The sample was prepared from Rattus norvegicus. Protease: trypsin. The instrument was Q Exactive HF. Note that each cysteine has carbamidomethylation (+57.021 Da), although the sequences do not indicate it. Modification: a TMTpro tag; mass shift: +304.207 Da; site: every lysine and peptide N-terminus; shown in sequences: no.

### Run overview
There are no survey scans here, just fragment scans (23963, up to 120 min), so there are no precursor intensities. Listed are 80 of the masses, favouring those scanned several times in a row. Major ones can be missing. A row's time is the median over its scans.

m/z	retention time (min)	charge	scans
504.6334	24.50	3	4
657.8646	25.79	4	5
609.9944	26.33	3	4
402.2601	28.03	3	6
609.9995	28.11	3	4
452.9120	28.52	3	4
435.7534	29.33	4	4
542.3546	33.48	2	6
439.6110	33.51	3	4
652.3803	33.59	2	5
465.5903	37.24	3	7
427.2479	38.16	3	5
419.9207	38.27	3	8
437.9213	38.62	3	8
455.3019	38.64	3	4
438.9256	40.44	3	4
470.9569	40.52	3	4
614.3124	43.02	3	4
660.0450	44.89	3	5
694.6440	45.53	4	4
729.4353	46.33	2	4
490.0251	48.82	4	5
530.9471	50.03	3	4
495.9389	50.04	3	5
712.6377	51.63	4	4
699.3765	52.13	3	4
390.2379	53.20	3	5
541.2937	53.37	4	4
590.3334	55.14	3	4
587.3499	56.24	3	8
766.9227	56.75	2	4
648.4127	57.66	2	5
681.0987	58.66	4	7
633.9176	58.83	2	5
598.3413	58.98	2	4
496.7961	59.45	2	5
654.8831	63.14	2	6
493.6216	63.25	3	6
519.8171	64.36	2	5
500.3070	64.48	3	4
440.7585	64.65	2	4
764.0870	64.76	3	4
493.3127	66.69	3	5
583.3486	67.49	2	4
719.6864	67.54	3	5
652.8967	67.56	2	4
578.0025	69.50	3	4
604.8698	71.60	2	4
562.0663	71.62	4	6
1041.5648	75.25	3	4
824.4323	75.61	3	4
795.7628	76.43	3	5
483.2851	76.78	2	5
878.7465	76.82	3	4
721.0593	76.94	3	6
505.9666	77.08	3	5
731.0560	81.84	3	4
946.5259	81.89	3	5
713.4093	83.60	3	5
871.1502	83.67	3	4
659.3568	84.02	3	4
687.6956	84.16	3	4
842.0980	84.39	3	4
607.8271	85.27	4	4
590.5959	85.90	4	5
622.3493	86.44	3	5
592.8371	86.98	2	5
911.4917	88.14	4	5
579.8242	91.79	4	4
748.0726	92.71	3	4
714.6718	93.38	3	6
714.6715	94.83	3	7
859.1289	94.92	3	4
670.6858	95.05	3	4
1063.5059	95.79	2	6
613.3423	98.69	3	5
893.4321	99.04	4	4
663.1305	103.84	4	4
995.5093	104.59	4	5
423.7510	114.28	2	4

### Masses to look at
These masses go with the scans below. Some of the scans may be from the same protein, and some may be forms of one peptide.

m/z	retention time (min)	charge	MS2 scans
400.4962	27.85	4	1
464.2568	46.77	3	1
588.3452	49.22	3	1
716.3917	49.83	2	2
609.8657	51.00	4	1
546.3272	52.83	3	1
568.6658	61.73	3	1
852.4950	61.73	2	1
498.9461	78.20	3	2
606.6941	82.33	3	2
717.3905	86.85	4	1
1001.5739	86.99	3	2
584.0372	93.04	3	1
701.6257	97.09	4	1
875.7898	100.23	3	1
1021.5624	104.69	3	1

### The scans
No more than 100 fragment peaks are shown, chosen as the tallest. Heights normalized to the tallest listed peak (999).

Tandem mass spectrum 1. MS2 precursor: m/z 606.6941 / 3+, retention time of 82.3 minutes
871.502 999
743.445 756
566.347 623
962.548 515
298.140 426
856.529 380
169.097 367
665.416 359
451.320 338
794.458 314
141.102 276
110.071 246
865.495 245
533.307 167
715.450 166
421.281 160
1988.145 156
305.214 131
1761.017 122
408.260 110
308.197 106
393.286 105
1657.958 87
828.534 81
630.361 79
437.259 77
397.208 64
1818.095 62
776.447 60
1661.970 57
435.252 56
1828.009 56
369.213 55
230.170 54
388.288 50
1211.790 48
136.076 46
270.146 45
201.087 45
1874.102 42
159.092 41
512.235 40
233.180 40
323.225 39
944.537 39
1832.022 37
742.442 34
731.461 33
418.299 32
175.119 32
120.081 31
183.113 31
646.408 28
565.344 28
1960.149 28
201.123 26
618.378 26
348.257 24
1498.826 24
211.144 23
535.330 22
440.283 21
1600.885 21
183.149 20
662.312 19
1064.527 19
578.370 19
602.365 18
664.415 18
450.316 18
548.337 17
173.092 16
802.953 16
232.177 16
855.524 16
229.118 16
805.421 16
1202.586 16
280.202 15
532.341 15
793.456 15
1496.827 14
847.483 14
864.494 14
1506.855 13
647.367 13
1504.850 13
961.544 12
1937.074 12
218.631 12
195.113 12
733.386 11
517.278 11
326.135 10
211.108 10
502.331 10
Proposed peptide: MPPLIPAEVDK
How sure: 0.99
Other candidates: none
Source protein: Microtubule-actin cross-linking factor 1 (Macf1, D3ZHV2)
Labelled peaks: 743.445 b4 | 566.347 y2 | 962.548 y6 | 298.140 int PAE | 856.529 b5 | 169.097 int PA | 665.416 y3 | 451.320 y1 | 794.458 y4 | 141.102 int PA-CO | 865.495 y5 | 533.307 b2 | 715.450 a4 | 421.281 int PPLI | 305.214 cleaved tag | 408.260 a1 | 308.197 int PPL | 828.534 a5 | 630.361 b3 | 397.208 int PAEV | 776.447 y4-H2O | 201.087 int AE | 512.235 int PAEVD | 944.537 y6-H2O | 201.123 int EV-CO | 211.144 int PL | 183.149 int PL-CO | 602.365 a3 | 548.337 y2-H2O | 173.092 int AE-CO | 229.118 int EV | 847.483 y5-H2O | 195.113 int PP | 211.108 int EV-H2O

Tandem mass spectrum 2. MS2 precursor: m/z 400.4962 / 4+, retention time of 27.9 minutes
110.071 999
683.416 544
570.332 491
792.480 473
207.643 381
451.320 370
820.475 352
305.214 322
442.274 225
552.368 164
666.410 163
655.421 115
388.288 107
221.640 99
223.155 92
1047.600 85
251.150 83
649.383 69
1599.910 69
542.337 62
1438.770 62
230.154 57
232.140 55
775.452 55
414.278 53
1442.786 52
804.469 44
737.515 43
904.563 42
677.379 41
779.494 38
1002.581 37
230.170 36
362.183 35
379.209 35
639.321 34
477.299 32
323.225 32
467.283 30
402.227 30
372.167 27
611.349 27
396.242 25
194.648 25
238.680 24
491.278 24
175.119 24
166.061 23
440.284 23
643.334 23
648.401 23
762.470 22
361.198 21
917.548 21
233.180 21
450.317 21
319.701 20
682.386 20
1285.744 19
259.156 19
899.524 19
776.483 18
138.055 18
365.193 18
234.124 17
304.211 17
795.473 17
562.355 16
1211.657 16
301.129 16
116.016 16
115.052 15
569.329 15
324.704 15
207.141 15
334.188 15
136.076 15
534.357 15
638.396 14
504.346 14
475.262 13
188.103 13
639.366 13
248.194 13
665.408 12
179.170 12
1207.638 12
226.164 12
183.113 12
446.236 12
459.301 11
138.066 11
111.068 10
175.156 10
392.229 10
Proposed peptide: HQLHINTK
How sure: 0.99
Other candidates: none
Source protein: Microtubule-actin cross-linking factor 1 (Macf1, D3ZHV2)
Labelled peaks: 110.071 Imm-H | 683.416 b3 | 570.332 b2 | 792.480 a4 | 451.320 y1 | 820.475 b4 | 305.214 cleaved tag | 442.274 b1 | 552.368 y2 | 666.410 y3 | 655.421 a3 | 221.640 b1 2+ | 223.155 int LH-CO | 1047.600 b6 | 251.150 int LH | 649.383 y3-NH3 | 542.337 a2 | 414.278 a1 | 779.494 y4 | 379.209 int QLH | 467.283 b5 2+ | 402.227 b4-NH3 2+ | 396.242 prec-NH3 4+ | 648.401 y3-H2O | 762.470 y4-NH3 | 899.524 y5-NH3 | 365.193 int HIN | 324.704 y3-H2O 2+ | 534.357 y2-H2O | 665.408 b3-H2O | 226.164 y1 2+

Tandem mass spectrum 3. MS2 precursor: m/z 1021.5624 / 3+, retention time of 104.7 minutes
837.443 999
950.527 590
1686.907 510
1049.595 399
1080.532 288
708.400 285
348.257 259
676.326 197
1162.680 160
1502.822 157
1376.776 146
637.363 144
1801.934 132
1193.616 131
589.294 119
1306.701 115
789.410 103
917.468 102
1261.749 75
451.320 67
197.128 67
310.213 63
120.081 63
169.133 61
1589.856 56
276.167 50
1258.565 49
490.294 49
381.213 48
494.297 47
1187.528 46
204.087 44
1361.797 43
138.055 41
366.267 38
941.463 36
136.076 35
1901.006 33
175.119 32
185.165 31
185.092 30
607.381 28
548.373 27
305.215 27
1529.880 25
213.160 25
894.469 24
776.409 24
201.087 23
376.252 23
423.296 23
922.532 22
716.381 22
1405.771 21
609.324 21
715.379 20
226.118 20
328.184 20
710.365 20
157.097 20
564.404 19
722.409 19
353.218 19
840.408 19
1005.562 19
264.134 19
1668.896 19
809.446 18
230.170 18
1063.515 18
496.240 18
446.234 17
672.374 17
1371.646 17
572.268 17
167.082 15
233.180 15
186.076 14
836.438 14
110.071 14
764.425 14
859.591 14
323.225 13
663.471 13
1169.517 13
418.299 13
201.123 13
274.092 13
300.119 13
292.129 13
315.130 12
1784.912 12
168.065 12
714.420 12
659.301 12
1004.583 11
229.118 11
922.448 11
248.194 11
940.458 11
Proposed peptide: ANFAELVLVDPSPVLIYQISPSETR
How sure: 0.99
Other candidates: none
Source protein: Squalene monooxygenase (Sqle, P52020)
Labelled peaks: 837.443 b5 | 950.527 b6 | 1686.907 y15 | 1049.595 b7 | 1080.532 y9 | 708.400 b4 | 348.257 a1 | 676.326 y6 | 1162.680 b8 | 1502.822 y13 | 1376.776 b10 | 637.363 b3 | 1801.934 y16 | 1193.616 y10 | 589.294 y5 | 1306.701 y11 | 789.410 y7 | 917.468 y8 | 1261.749 b9 | 197.128 int PV | 310.213 int PVL | 120.081 Imm-F | 169.133 int PV-CO | 1589.856 y14 | 276.167 y2 | 490.294 b2 | 381.213 int PSPV | 494.297 int PSPVL | 136.076 Imm-Y | 1901.006 y17 | 175.119 y1 | 185.165 int LV-CO | 185.092 int PS | 607.381 int PSPVLI | 305.215 cleaved tag | 213.160 int LV | 201.087 int AE | 376.252 b1 | 423.296 int PVLI | 922.532 a6 | 1405.771 y12 | 328.184 int LVD | 157.097 int PS-CO | 264.134 int YQ-CO | 1668.896 y15-H2O | 809.446 a5 | 1063.515 y9-NH3 | 572.268 y5-NH3 | 167.082 int PS-H2O | 201.123 int IS | 300.119 int DPS | 292.129 int YQ | 1784.912 y16-NH3 | 714.420 int PVLIYQ | 659.301 y6-NH3

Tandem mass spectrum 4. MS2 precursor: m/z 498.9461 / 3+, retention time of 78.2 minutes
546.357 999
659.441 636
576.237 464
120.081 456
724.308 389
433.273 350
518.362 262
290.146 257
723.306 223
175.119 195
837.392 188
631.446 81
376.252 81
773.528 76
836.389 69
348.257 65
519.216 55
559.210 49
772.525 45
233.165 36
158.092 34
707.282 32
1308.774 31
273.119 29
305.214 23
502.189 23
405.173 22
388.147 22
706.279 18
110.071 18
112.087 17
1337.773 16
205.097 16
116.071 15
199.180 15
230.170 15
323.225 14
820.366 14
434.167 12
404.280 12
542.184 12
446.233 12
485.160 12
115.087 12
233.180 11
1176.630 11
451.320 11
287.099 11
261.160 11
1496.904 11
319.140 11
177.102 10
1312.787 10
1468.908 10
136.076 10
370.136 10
Proposed peptide: AGLILFGNDDR
How sure: 0.99
Other candidates: none
Source protein: Cytosolic 10-formyltetrahydrofolate dehydrogenase (Aldh1l1, P28037)
Labelled peaks: 546.357 b3 | 659.441 b4 | 576.237 y5 | 120.081 Imm-F | 433.273 b2 | 518.362 a3 | 290.146 y2 | 723.306 y6 | 175.119 y1 | 631.446 a4 | 376.252 b1 | 836.389 y7 | 348.257 a1 | 519.216 y4 | 559.210 y5-NH3 | 772.525 b5 | 233.165 int LF-CO | 158.092 y1-NH3 | 273.119 y2-NH3 | 305.214 cleaved tag | 502.189 y4-NH3 | 405.173 y3 | 388.147 y3-NH3 | 706.279 y6-NH3 | 112.087 Imm-R-NH3 | 205.097 int FG | 434.167 int FGND | 287.099 int GND | 261.160 int LF | 319.140 int FGN | 177.102 int FG-CO

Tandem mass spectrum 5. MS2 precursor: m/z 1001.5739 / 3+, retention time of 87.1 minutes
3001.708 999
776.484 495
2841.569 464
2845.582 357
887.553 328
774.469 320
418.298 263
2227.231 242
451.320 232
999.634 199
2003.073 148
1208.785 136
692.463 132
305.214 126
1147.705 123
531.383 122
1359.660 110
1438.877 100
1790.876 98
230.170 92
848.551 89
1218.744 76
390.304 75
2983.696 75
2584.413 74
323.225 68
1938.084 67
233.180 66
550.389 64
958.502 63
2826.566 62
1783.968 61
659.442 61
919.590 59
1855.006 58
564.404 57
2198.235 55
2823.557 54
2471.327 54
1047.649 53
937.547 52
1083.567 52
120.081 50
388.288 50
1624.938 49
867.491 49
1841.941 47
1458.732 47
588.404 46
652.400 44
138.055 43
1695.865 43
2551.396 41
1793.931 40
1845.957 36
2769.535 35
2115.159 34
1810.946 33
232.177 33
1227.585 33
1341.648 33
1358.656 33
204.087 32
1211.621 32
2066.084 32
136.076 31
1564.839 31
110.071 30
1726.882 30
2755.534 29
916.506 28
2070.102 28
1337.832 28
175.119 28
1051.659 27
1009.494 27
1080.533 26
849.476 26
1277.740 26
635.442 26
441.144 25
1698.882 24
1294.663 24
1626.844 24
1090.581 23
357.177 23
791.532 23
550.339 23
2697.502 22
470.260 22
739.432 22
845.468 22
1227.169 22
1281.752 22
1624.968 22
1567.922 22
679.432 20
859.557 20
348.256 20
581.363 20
Proposed peptide: ILGADLIFACGETEKPEVK
How sure: 0.99
Other candidates: none
Source protein: Microtubule-actin cross-linking factor 1 (Macf1, D3ZHV2)
Labelled peaks: 776.484 y4 | 887.553 b6 | 774.469 b5 | 418.298 b1 | 2227.231 b15 | 451.320 y1 | 2003.073 y12 | 1208.785 y5 | 305.214 cleaved tag | 1147.705 b8 | 531.383 b2 | 1438.877 y7 | 1218.744 b9 | 390.304 a1 | 550.389 y2 | 659.442 b4 | 120.081 Imm-F | 1624.938 y9 | 588.404 b3 | 1564.839 b12 | 1337.832 y6 | 357.177 int LGAD | 1227.169 b17 2+ | 1567.922 y8 | 679.432 y3 | 859.557 a6

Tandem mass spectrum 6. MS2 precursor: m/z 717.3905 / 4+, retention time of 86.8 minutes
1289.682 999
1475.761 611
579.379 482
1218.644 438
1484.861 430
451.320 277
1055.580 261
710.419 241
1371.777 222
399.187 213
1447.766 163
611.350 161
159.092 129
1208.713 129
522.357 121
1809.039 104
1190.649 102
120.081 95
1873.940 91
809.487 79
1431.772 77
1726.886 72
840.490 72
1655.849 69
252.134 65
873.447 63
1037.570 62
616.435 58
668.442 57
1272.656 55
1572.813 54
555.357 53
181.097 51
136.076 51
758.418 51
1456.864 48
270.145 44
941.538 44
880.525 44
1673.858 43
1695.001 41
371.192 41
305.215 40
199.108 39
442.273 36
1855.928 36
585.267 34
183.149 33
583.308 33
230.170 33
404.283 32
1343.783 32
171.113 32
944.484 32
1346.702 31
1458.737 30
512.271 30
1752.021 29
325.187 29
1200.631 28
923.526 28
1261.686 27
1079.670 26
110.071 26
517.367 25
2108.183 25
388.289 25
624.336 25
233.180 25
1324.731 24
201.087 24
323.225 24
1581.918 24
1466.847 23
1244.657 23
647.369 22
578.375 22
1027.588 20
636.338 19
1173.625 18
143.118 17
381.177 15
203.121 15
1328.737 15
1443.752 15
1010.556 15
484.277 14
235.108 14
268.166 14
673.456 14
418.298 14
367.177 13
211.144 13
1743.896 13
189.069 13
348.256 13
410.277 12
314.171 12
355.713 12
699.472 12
Proposed peptide: HLLGDTNYAWPTAEIAVMGAK
How sure: 0.99
Other candidates: none
Source protein: Propionyl-CoA carboxylase beta chain, mitochondrial (Pccb, P07633)
Labelled peaks: 1289.682 b9 | 1475.761 b10 | 579.379 y3 | 1218.644 b8 | 451.320 y1 | 1055.580 b7 | 710.419 y4 | 399.187 int PTAE | 1447.766 a10 | 159.092 Imm-W | 522.357 y2 | 1190.649 a8 | 1873.940 b14 | 809.487 y5 | 1726.886 b13-H2O | 840.490 b5 | 1655.849 b12-H2O | 252.134 int PTA-H2O | 1037.570 b7-H2O | 668.442 b3 | 1272.656 b9-NH3 | 1572.813 b11 | 555.357 b2 | 181.097 int PT-H2O | 136.076 Imm-Y | 270.145 int PTA | 941.538 b6 | 880.525 y6 | 1673.858 b12 | 305.215 cleaved tag | 199.108 int PT | 442.273 b1 | 1855.928 b14-H2O | 583.308 int PTAEIA | 171.113 int LG | 1458.737 b10-NH3 | 512.271 int PTAEI | 1200.631 b8-H2O | 923.526 b6-H2O | 1261.686 a9 | 110.071 Imm-H | 201.087 int AE | 1027.588 a7 | 636.338 b9-H2O 2+ | 143.118 int LG-CO | 235.108 int YA | 189.069 int MG | 314.171 int AEI | 355.713 y4 2+

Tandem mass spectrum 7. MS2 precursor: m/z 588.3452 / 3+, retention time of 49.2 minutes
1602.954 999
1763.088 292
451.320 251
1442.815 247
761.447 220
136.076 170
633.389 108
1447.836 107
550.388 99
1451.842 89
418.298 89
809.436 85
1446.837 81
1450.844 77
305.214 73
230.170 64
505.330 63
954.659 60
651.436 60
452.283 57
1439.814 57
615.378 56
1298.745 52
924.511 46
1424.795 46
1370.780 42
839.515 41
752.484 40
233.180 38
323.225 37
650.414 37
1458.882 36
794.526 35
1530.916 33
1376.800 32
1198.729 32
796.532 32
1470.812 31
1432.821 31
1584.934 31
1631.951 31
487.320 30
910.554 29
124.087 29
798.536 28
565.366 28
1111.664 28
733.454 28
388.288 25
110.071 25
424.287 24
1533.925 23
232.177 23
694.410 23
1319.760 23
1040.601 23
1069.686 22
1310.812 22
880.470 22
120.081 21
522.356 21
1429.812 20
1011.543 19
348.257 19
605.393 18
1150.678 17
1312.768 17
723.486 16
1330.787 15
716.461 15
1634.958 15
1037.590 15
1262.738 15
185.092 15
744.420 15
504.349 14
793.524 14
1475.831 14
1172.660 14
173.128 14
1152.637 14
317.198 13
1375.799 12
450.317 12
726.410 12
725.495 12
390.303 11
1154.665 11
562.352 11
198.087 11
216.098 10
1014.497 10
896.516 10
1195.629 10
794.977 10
Proposed peptide: LSQQYSTTVK
How sure: 0.99
Other candidates: none
Source protein: Microtubule-actin cross-linking factor 1 (Macf1, D3ZHV2)
Labelled peaks: 451.320 y1 | 761.447 b4 | 136.076 Imm-Y | 633.389 b3 | 550.388 y2 | 418.298 b1 | 305.214 cleaved tag | 505.330 b2 | 651.436 y3 | 615.378 b3-H2O | 924.511 b5 | 839.515 y5 | 752.484 y4 | 487.320 b2-H2O | 733.454 a4 | 1011.543 b6 | 605.393 a3 | 744.420 b4-NH3 | 390.303 a1 | 896.516 a5 | 1195.629 b8-H2O

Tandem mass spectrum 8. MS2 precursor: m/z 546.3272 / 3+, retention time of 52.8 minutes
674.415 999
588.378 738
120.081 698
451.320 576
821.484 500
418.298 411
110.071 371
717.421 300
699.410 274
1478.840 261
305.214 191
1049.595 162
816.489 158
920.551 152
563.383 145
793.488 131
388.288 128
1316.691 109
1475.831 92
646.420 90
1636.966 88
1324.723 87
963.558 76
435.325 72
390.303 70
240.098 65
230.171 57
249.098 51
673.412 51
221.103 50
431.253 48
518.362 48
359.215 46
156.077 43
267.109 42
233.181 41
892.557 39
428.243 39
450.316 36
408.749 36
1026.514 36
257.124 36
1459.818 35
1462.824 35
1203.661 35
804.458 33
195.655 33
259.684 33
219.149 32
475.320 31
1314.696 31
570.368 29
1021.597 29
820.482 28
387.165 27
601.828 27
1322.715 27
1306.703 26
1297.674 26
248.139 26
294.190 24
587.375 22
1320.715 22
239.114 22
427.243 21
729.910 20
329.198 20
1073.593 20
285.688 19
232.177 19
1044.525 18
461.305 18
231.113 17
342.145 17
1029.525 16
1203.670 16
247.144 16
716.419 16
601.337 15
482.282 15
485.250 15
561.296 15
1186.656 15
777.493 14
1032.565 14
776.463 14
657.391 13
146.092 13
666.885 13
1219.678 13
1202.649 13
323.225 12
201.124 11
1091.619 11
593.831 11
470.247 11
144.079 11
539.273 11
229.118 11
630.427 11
Proposed peptide: LQQFVEHK
How sure: 0.99
Other candidates: none
Source protein: Microtubule-actin cross-linking factor 1 (Macf1, D3ZHV2)
Labelled peaks: 674.415 b3 | 588.378 y2 | 120.081 Imm-F | 451.320 y1 | 821.484 b4 | 418.298 b1 | 110.071 Imm-H | 717.421 y3 | 699.410 y3-H2O | 305.214 cleaved tag | 1049.595 b6 | 816.489 y4 | 920.551 b5 | 793.488 a4 | 646.420 a3 | 1636.966 prec | 963.558 y5 | 390.303 a1 | 249.098 int EH-H2O | 518.362 a2 | 359.215 y3 2+ | 267.109 int EH | 892.557 a5 | 408.749 y4 2+ | 257.124 int QQ | 804.458 b4-NH3 | 219.149 int FV-CO | 570.368 y2-H2O | 1021.597 a6 | 601.828 y7-NH3 2+ | 239.114 int EH-CO | 247.144 int FV | 601.337 y7-H2O 2+ | 482.282 y5 2+ | 1186.656 b7 | 1032.565 b6-NH3 | 657.391 b3-NH3 | 1219.678 y7 | 1202.649 y7-NH3 | 201.124 int VE-CO | 1091.619 y6 | 593.831 b7 2+ | 229.118 int VE

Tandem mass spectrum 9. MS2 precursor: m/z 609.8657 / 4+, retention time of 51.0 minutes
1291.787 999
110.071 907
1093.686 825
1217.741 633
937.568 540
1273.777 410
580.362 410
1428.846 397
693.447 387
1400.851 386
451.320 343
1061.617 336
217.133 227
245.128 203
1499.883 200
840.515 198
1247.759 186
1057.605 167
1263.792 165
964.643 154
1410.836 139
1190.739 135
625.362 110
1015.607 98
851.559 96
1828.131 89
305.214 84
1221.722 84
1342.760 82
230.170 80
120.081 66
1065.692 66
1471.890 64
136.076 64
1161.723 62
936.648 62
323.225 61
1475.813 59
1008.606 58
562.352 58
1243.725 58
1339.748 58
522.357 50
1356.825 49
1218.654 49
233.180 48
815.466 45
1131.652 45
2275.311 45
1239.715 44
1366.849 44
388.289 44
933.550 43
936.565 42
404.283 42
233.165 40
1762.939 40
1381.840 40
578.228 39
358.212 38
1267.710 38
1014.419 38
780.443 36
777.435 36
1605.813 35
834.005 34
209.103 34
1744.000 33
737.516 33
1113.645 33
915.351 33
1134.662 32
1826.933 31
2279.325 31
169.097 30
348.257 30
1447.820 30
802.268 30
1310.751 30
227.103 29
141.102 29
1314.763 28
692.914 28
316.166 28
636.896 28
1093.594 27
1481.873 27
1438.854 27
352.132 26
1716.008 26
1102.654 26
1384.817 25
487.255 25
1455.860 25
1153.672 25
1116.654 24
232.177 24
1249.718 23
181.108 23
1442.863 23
Proposed peptide: KNIEPTHAPFIEK
How sure: 0.99
Other candidates: none
Source protein: Microtubule-actin cross-linking factor 1 (Macf1, D3ZHV2)
Labelled peaks: 1291.787 b6 | 110.071 Imm-H | 1093.686 b4 | 937.568 y5 | 1273.777 b6-H2O | 580.362 y2 | 1428.846 b7 | 693.447 y3 | 1400.851 a7 | 451.320 y1 | 217.133 int PF-CO | 245.128 int PF | 1499.883 b8 | 840.515 y4 | 1263.792 a6 | 964.643 b3 | 1410.836 b7-H2O | 1190.739 b5 | 851.559 b2 | 305.214 cleaved tag | 120.081 Imm-F | 1065.692 a4 | 1471.890 a8 | 936.648 a3 | 1008.606 y6 | 562.352 y2-H2O | 358.212 int PFI | 209.103 int HA | 1744.000 b10 | 737.516 b1 | 169.097 int AP | 227.103 int EP | 141.102 int AP-CO | 316.166 int APF | 1481.873 b8-H2O | 1716.008 a10 | 487.255 int PFIE | 181.108 int HA-CO

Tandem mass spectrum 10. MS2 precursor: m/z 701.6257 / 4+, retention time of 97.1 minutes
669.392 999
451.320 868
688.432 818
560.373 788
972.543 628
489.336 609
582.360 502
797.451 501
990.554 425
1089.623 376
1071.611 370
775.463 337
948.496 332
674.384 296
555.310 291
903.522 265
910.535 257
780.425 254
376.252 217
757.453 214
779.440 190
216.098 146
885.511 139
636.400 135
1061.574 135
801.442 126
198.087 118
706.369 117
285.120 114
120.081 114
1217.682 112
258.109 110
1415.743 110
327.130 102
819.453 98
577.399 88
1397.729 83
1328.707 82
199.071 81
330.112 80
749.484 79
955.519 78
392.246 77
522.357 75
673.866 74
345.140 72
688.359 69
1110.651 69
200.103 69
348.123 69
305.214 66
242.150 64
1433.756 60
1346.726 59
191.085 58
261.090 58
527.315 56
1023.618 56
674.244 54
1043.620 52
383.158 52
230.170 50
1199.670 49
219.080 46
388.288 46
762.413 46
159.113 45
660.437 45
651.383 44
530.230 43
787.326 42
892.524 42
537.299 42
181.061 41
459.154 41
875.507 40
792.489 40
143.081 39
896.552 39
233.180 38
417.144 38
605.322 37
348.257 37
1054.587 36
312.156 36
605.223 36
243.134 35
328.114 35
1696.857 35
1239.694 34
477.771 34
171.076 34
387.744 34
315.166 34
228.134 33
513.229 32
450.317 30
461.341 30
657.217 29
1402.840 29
Proposed peptide: AIAQSQSVQESMESLLQSMK
How sure: 0.99
Other candidates: none
Source protein: Microtubule-actin cross-linking factor 1 (Macf1, D3ZHV2)
Labelled peaks: 669.392 y3 | 451.320 y1 | 688.432 b4 | 560.373 b3 | 972.543 b7-H2O | 489.336 b2 | 582.360 y2 | 797.451 y4 | 990.554 b7 | 1089.623 b8 | 1071.611 b8-H2O | 775.463 b5 | 903.522 b6 | 910.535 y5 | 780.425 y4-NH3 | 376.252 b1 | 757.453 b5-H2O | 779.440 y4-H2O | 216.098 int QS | 885.511 b6-H2O | 198.087 int QS-H2O | 1217.682 b9 | 258.109 int QE | 1415.743 b11-H2O | 327.130 int QES-H2O | 1328.707 b10-H2O | 330.112 int ESM-H2O | 345.140 int QES | 1110.651 y7 | 200.103 int AQ | 348.123 int ESM | 305.214 cleaved tag | 242.150 int LQ | 1433.756 b11 | 1346.726 b10 | 191.085 int SM-CO | 261.090 int ME | 1023.618 y6 | 1199.670 b9-H2O | 219.080 int SM | 660.437 a4 | 651.383 y3-H2O | 892.524 y5-H2O | 348.257 a1 | 1696.857 y12-H2O | 1239.694 y8 | 315.166 int QSV | 228.134 int VQ | 461.341 a2

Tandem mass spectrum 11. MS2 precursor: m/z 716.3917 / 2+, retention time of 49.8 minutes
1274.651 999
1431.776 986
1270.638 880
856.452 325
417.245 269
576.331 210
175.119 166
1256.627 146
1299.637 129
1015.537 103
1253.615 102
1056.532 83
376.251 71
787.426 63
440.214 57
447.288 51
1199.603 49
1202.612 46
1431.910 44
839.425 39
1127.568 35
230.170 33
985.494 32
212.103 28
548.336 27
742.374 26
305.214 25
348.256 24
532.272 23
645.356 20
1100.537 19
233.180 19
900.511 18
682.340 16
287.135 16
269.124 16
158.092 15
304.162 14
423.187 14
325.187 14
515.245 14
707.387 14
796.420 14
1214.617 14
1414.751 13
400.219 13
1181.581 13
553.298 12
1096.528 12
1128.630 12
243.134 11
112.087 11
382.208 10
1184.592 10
Proposed peptide: AAEPNLDLER
How sure: 0.99
Other candidates: none
Source protein: Microtubule-actin cross-linking factor 1 (Macf1, D3ZHV2)
Labelled peaks: 1431.776 prec | 856.452 y7 | 417.245 y3 | 576.331 b3 | 175.119 y1 | 1015.537 b7 | 1056.532 y9 | 376.251 b1 | 787.426 b5 | 440.214 int PNLD | 447.288 b2 | 839.425 y7-NH3 | 985.494 y8 | 548.336 a3 | 742.374 y6-NH3 | 305.214 cleaved tag | 348.256 a1 | 532.272 y4 | 645.356 y5 | 900.511 b6 | 682.340 int PNLDLE | 287.135 y2-NH3 | 158.092 y1-NH3 | 304.162 y2 | 325.187 int PNL | 515.245 y4-NH3 | 707.387 prec-H2O 2+ | 400.219 y3-NH3 | 553.298 int PNLDL | 1128.630 b8 | 112.087 Imm-R-NH3

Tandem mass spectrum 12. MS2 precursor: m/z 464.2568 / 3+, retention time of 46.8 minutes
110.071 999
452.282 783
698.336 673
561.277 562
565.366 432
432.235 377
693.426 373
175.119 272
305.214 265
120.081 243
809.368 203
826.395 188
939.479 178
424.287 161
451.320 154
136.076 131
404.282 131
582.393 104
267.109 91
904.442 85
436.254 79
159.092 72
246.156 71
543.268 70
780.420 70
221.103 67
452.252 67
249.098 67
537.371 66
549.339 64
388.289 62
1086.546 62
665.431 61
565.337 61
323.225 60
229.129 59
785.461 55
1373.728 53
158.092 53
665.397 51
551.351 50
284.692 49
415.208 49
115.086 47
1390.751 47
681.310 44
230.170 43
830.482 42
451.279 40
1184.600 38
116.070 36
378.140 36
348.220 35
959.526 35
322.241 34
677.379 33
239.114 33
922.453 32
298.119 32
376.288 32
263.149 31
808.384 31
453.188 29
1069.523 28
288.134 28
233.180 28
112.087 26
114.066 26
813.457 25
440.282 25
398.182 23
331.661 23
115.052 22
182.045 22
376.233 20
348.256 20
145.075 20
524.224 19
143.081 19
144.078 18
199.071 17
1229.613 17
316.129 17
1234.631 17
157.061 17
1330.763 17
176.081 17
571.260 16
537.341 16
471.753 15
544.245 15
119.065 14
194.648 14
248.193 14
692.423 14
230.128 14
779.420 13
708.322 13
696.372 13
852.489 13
Proposed peptide: FLQHEWAR
How sure: 0.95
Other candidates: none
Source protein: Striatin (Strn, P70483)
Labelled peaks: 110.071 Imm-H | 452.282 b1 | 698.336 y5 | 561.277 y4 | 565.366 b2 | 432.235 y3 | 693.426 b3 | 175.119 y1 | 305.214 cleaved tag | 120.081 Imm-F | 809.368 y6-NH3 | 826.395 y6 | 939.479 y7 | 424.287 a1 | 267.109 int HE | 159.092 Imm-W | 246.156 y2 | 543.268 y4-H2O | 249.098 int HE-H2O | 537.371 a2 | 665.431 a3 | 229.129 y2-NH3 | 158.092 y1-NH3 | 415.208 y3-NH3 | 1390.751 prec | 681.310 y5-NH3 | 830.482 b4 | 959.526 b5 | 239.114 int HE-CO | 922.453 y7-NH3 | 298.119 int EW-H2O | 808.384 y6-H2O | 453.188 int HEW | 288.134 int EW-CO | 112.087 Imm-R-NH3 | 813.457 b4-NH3 | 524.224 int HEWA | 316.129 int EW | 471.753 b5-NH3 2+

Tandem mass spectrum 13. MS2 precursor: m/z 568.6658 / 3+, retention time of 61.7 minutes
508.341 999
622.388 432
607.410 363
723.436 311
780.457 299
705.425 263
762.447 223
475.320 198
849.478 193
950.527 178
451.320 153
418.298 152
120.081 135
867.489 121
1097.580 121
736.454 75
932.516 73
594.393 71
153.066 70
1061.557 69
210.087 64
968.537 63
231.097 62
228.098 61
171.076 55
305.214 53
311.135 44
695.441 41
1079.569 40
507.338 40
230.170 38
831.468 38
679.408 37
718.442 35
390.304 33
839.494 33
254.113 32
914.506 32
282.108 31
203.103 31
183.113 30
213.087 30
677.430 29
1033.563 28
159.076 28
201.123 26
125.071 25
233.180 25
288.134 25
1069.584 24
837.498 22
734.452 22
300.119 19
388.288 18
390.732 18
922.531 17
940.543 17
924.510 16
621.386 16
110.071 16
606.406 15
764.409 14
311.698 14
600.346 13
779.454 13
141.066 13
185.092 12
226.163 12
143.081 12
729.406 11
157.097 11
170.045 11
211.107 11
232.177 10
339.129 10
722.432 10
Proposed peptide: IGFTGSTEVGK
How sure: 0.99
Other candidates: none
Source protein: Cytosolic 10-formyltetrahydrofolate dehydrogenase (Aldh1l1, P28037)
Labelled peaks: 508.341 y2 | 622.388 b3 | 607.410 y3 | 723.436 b4 | 780.457 b5 | 705.425 b4-H2O | 762.447 b5-H2O | 475.320 b2 | 849.478 b6-H2O | 950.527 b7-H2O | 451.320 y1 | 418.298 b1 | 120.081 Imm-F | 867.489 b6 | 1097.580 b8 | 736.454 y4 | 594.393 a3 | 968.537 b7 | 231.097 int TE | 305.214 cleaved tag | 695.441 a4 | 1079.569 b8-H2O | 718.442 y4-H2O | 390.304 a1 | 839.494 a6 | 203.103 int TE-CO | 213.087 int TE-H2O | 159.076 int TG | 1069.584 a8 | 837.498 y5 | 940.543 a7 | 141.066 int TG-H2O | 226.163 y1 2+ | 157.097 int VG

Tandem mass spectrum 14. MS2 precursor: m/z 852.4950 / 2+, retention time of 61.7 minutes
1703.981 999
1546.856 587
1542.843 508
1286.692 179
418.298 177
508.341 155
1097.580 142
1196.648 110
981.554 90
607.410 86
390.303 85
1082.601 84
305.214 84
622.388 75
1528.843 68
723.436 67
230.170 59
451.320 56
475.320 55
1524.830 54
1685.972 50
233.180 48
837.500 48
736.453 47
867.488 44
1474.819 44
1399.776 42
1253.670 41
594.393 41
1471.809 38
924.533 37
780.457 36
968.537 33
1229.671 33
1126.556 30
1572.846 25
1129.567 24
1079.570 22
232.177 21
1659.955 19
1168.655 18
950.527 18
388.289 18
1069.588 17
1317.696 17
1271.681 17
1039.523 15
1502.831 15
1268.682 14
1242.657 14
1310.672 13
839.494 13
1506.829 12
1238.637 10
The same neutral mass as scan 13, in a different charge state and at about the same time. Shared peaks include scan 13's b6, b7, b8, y1, y2, y3, y4 and y5.
Proposed peptide: IGFTGSTEVGK
How sure: 0.99
Other candidates: none
Source protein: Cytosolic 10-formyltetrahydrofolate dehydrogenase (Aldh1l1, P28037)
Labelled peaks: 1703.981 prec | 1286.692 y10 | 418.298 b1 | 508.341 y2 | 1097.580 b8 | 1196.648 b9 | 981.554 y7 | 607.410 y3 | 390.303 a1 | 1082.601 y8 | 305.214 cleaved tag | 622.388 b3 | 723.436 b4 | 451.320 y1 | 475.320 b2 | 837.500 y5 | 736.453 y4 | 867.488 b6 | 1253.670 b10 | 594.393 a3 | 924.533 y6 | 780.457 b5 | 968.537 b7 | 1229.671 y9 | 1079.570 b8-H2O | 1168.655 a9 | 950.527 b7-H2O | 1069.588 a8 | 1268.682 y10-H2O | 839.494 a6

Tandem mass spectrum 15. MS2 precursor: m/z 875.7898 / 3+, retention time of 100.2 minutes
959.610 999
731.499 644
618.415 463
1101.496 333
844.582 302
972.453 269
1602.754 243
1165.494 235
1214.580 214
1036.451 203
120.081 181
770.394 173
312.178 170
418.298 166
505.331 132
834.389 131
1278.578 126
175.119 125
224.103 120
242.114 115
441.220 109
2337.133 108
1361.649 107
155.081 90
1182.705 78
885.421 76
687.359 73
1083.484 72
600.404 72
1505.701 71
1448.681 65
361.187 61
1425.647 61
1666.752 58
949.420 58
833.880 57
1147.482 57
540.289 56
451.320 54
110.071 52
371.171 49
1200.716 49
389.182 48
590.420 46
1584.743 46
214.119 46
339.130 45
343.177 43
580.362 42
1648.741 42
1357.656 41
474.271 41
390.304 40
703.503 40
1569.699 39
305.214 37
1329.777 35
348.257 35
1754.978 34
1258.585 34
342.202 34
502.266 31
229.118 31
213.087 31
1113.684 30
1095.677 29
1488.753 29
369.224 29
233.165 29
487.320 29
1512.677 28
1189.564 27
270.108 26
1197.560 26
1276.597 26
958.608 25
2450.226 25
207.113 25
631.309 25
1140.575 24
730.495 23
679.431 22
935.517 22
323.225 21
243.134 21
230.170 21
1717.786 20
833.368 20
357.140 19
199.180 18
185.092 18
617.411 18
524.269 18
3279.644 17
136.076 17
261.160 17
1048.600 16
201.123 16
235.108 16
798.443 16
Proposed peptide: ISLLLDPGSFLESDM(ox)FVEHR
How sure: 0.99
Other candidates: none
Source protein: Propionyl-CoA carboxylase beta chain, mitochondrial (Pccb, P07633)
Labelled peaks: 959.610 b6 | 731.499 b4 | 618.415 b3 | 1101.496 y9-CH4SO | 844.582 b5 | 972.453 y8-CH4SO | 1602.754 y14-CH4SO | 1165.494 y9 | 1214.580 y10-CH4SO | 1036.451 y8 | 120.081 Imm-F | 770.394 y6-CH4SO | 312.178 y2 | 418.298 b1 | 505.331 b2 | 834.389 y6 | 1278.578 y10 | 175.119 y1 | 224.103 int PGS-H2O | 242.114 int PGS | 441.220 y3 | 1361.649 y11-CH4SO | 155.081 int PG | 1182.705 b9-H2O | 885.421 y7-CH4SO | 687.359 y5 | 600.404 b3-H2O | 1505.701 y13-CH4SO | 1448.681 y12-CH4SO | 1425.647 y11 | 1666.752 y14 | 949.420 y7 | 833.880 y14 2+ | 1147.482 y9-H2O | 540.289 y4 | 110.071 Imm-H | 1200.716 b9 | 389.182 int PGSF | 590.420 a3 | 1648.741 y14-H2O | 390.304 a1 | 703.503 a4 | 1569.699 y13 | 305.214 cleaved tag | 1329.777 b10-H2O | 342.202 int LLD | 502.266 int PGSFL | 229.118 int LD | 213.087 int DP | 1113.684 b8 | 1095.677 b8-H2O | 233.165 int FL-CO | 487.320 b2-H2O | 1512.677 y12 | 270.108 int DPG | 207.113 int SF-CO | 631.309 int PGSFLE | 243.134 int LE | 1717.786 y15-CH4SO | 357.140 int DPGS | 185.092 int DP-CO | 261.160 int FL | 201.123 int SL | 235.108 int SF

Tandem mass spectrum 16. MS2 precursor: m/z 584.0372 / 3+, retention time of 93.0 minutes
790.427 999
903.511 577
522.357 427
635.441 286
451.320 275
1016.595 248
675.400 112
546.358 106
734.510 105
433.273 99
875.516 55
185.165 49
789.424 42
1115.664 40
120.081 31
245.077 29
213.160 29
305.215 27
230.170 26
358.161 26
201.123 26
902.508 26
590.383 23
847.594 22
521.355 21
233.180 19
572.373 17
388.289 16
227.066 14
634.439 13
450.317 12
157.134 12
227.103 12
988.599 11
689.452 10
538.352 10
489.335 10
Proposed peptide: QLEDILVLAK
How sure: 0.99
Other candidates: none
Source protein: Microtubule-actin cross-linking factor 1 (Macf1, D3ZHV2)
Labelled peaks: 790.427 b4 | 903.511 b5 | 522.357 y2 | 635.441 y3 | 451.320 y1 | 1016.595 b6 | 675.400 b3 | 546.358 b2 | 734.510 y4 | 433.273 b1 | 875.516 a5 | 185.165 int LV-CO | 1115.664 b7 | 245.077 int ED | 213.160 int LV | 305.215 cleaved tag | 358.161 int LED | 847.594 y5 | 227.066 int ED-H2O | 988.599 a6 | 538.352 y7 2+

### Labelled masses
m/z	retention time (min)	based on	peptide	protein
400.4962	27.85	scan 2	HQLHINTK	Macf1
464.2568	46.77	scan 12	FLQHEWAR	Strn
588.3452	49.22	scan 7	LSQQYSTTVK	Macf1
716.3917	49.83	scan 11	AAEPNLDLER	Macf1
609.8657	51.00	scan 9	KNIEPTHAPFIEK	Macf1
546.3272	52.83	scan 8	LQQFVEHK	Macf1
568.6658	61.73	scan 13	IGFTGSTEVGK	Aldh1l1
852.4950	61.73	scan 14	IGFTGSTEVGK	Aldh1l1
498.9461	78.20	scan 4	AGLILFGNDDR	Aldh1l1
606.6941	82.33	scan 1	MPPLIPAEVDK	Macf1
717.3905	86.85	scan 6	HLLGDTNYAWPTAEIAVMGAK	Pccb
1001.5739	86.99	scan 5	ILGADLIFACGETEKPEVK	Macf1
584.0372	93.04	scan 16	QLEDILVLAK	Macf1
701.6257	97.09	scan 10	AIAQSQSVQESMESLLQSMK	Macf1
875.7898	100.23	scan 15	ISLLLDPGSFLESDM(ox)FVEHR	Pccb
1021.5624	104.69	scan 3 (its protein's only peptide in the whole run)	ANFAELVLVDPSPVLIYQISPSETR	Sqle (rests on one peptide)

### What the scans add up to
- Scans 1, 2, 5, 7, 8, 9, 10, 11 and 16: 9 peptides of Microtubule-actin cross-linking factor 1 (Macf1, D3ZHV2). These scans cover residues 948-955, 1235-1244, 1339-1348, 2043-2062, 2166-2173, 3380-3389, 3958-3968, 4108-4126 and 4989-5001 of its 5430 residues.
- Scans 4, 13 and 14: 2 peptides of Cytosolic 10-formyltetrahydrofolate dehydrogenase (Aldh1l1, P28037). These scans cover residues 275-285 and 646-656 of its 902 residues.
- Scans 6 and 15: 2 peptides of Propionyl-CoA carboxylase beta chain, mitochondrial (Pccb, P07633). These scans cover residues 72-91 and 448-468 of its 541 residues.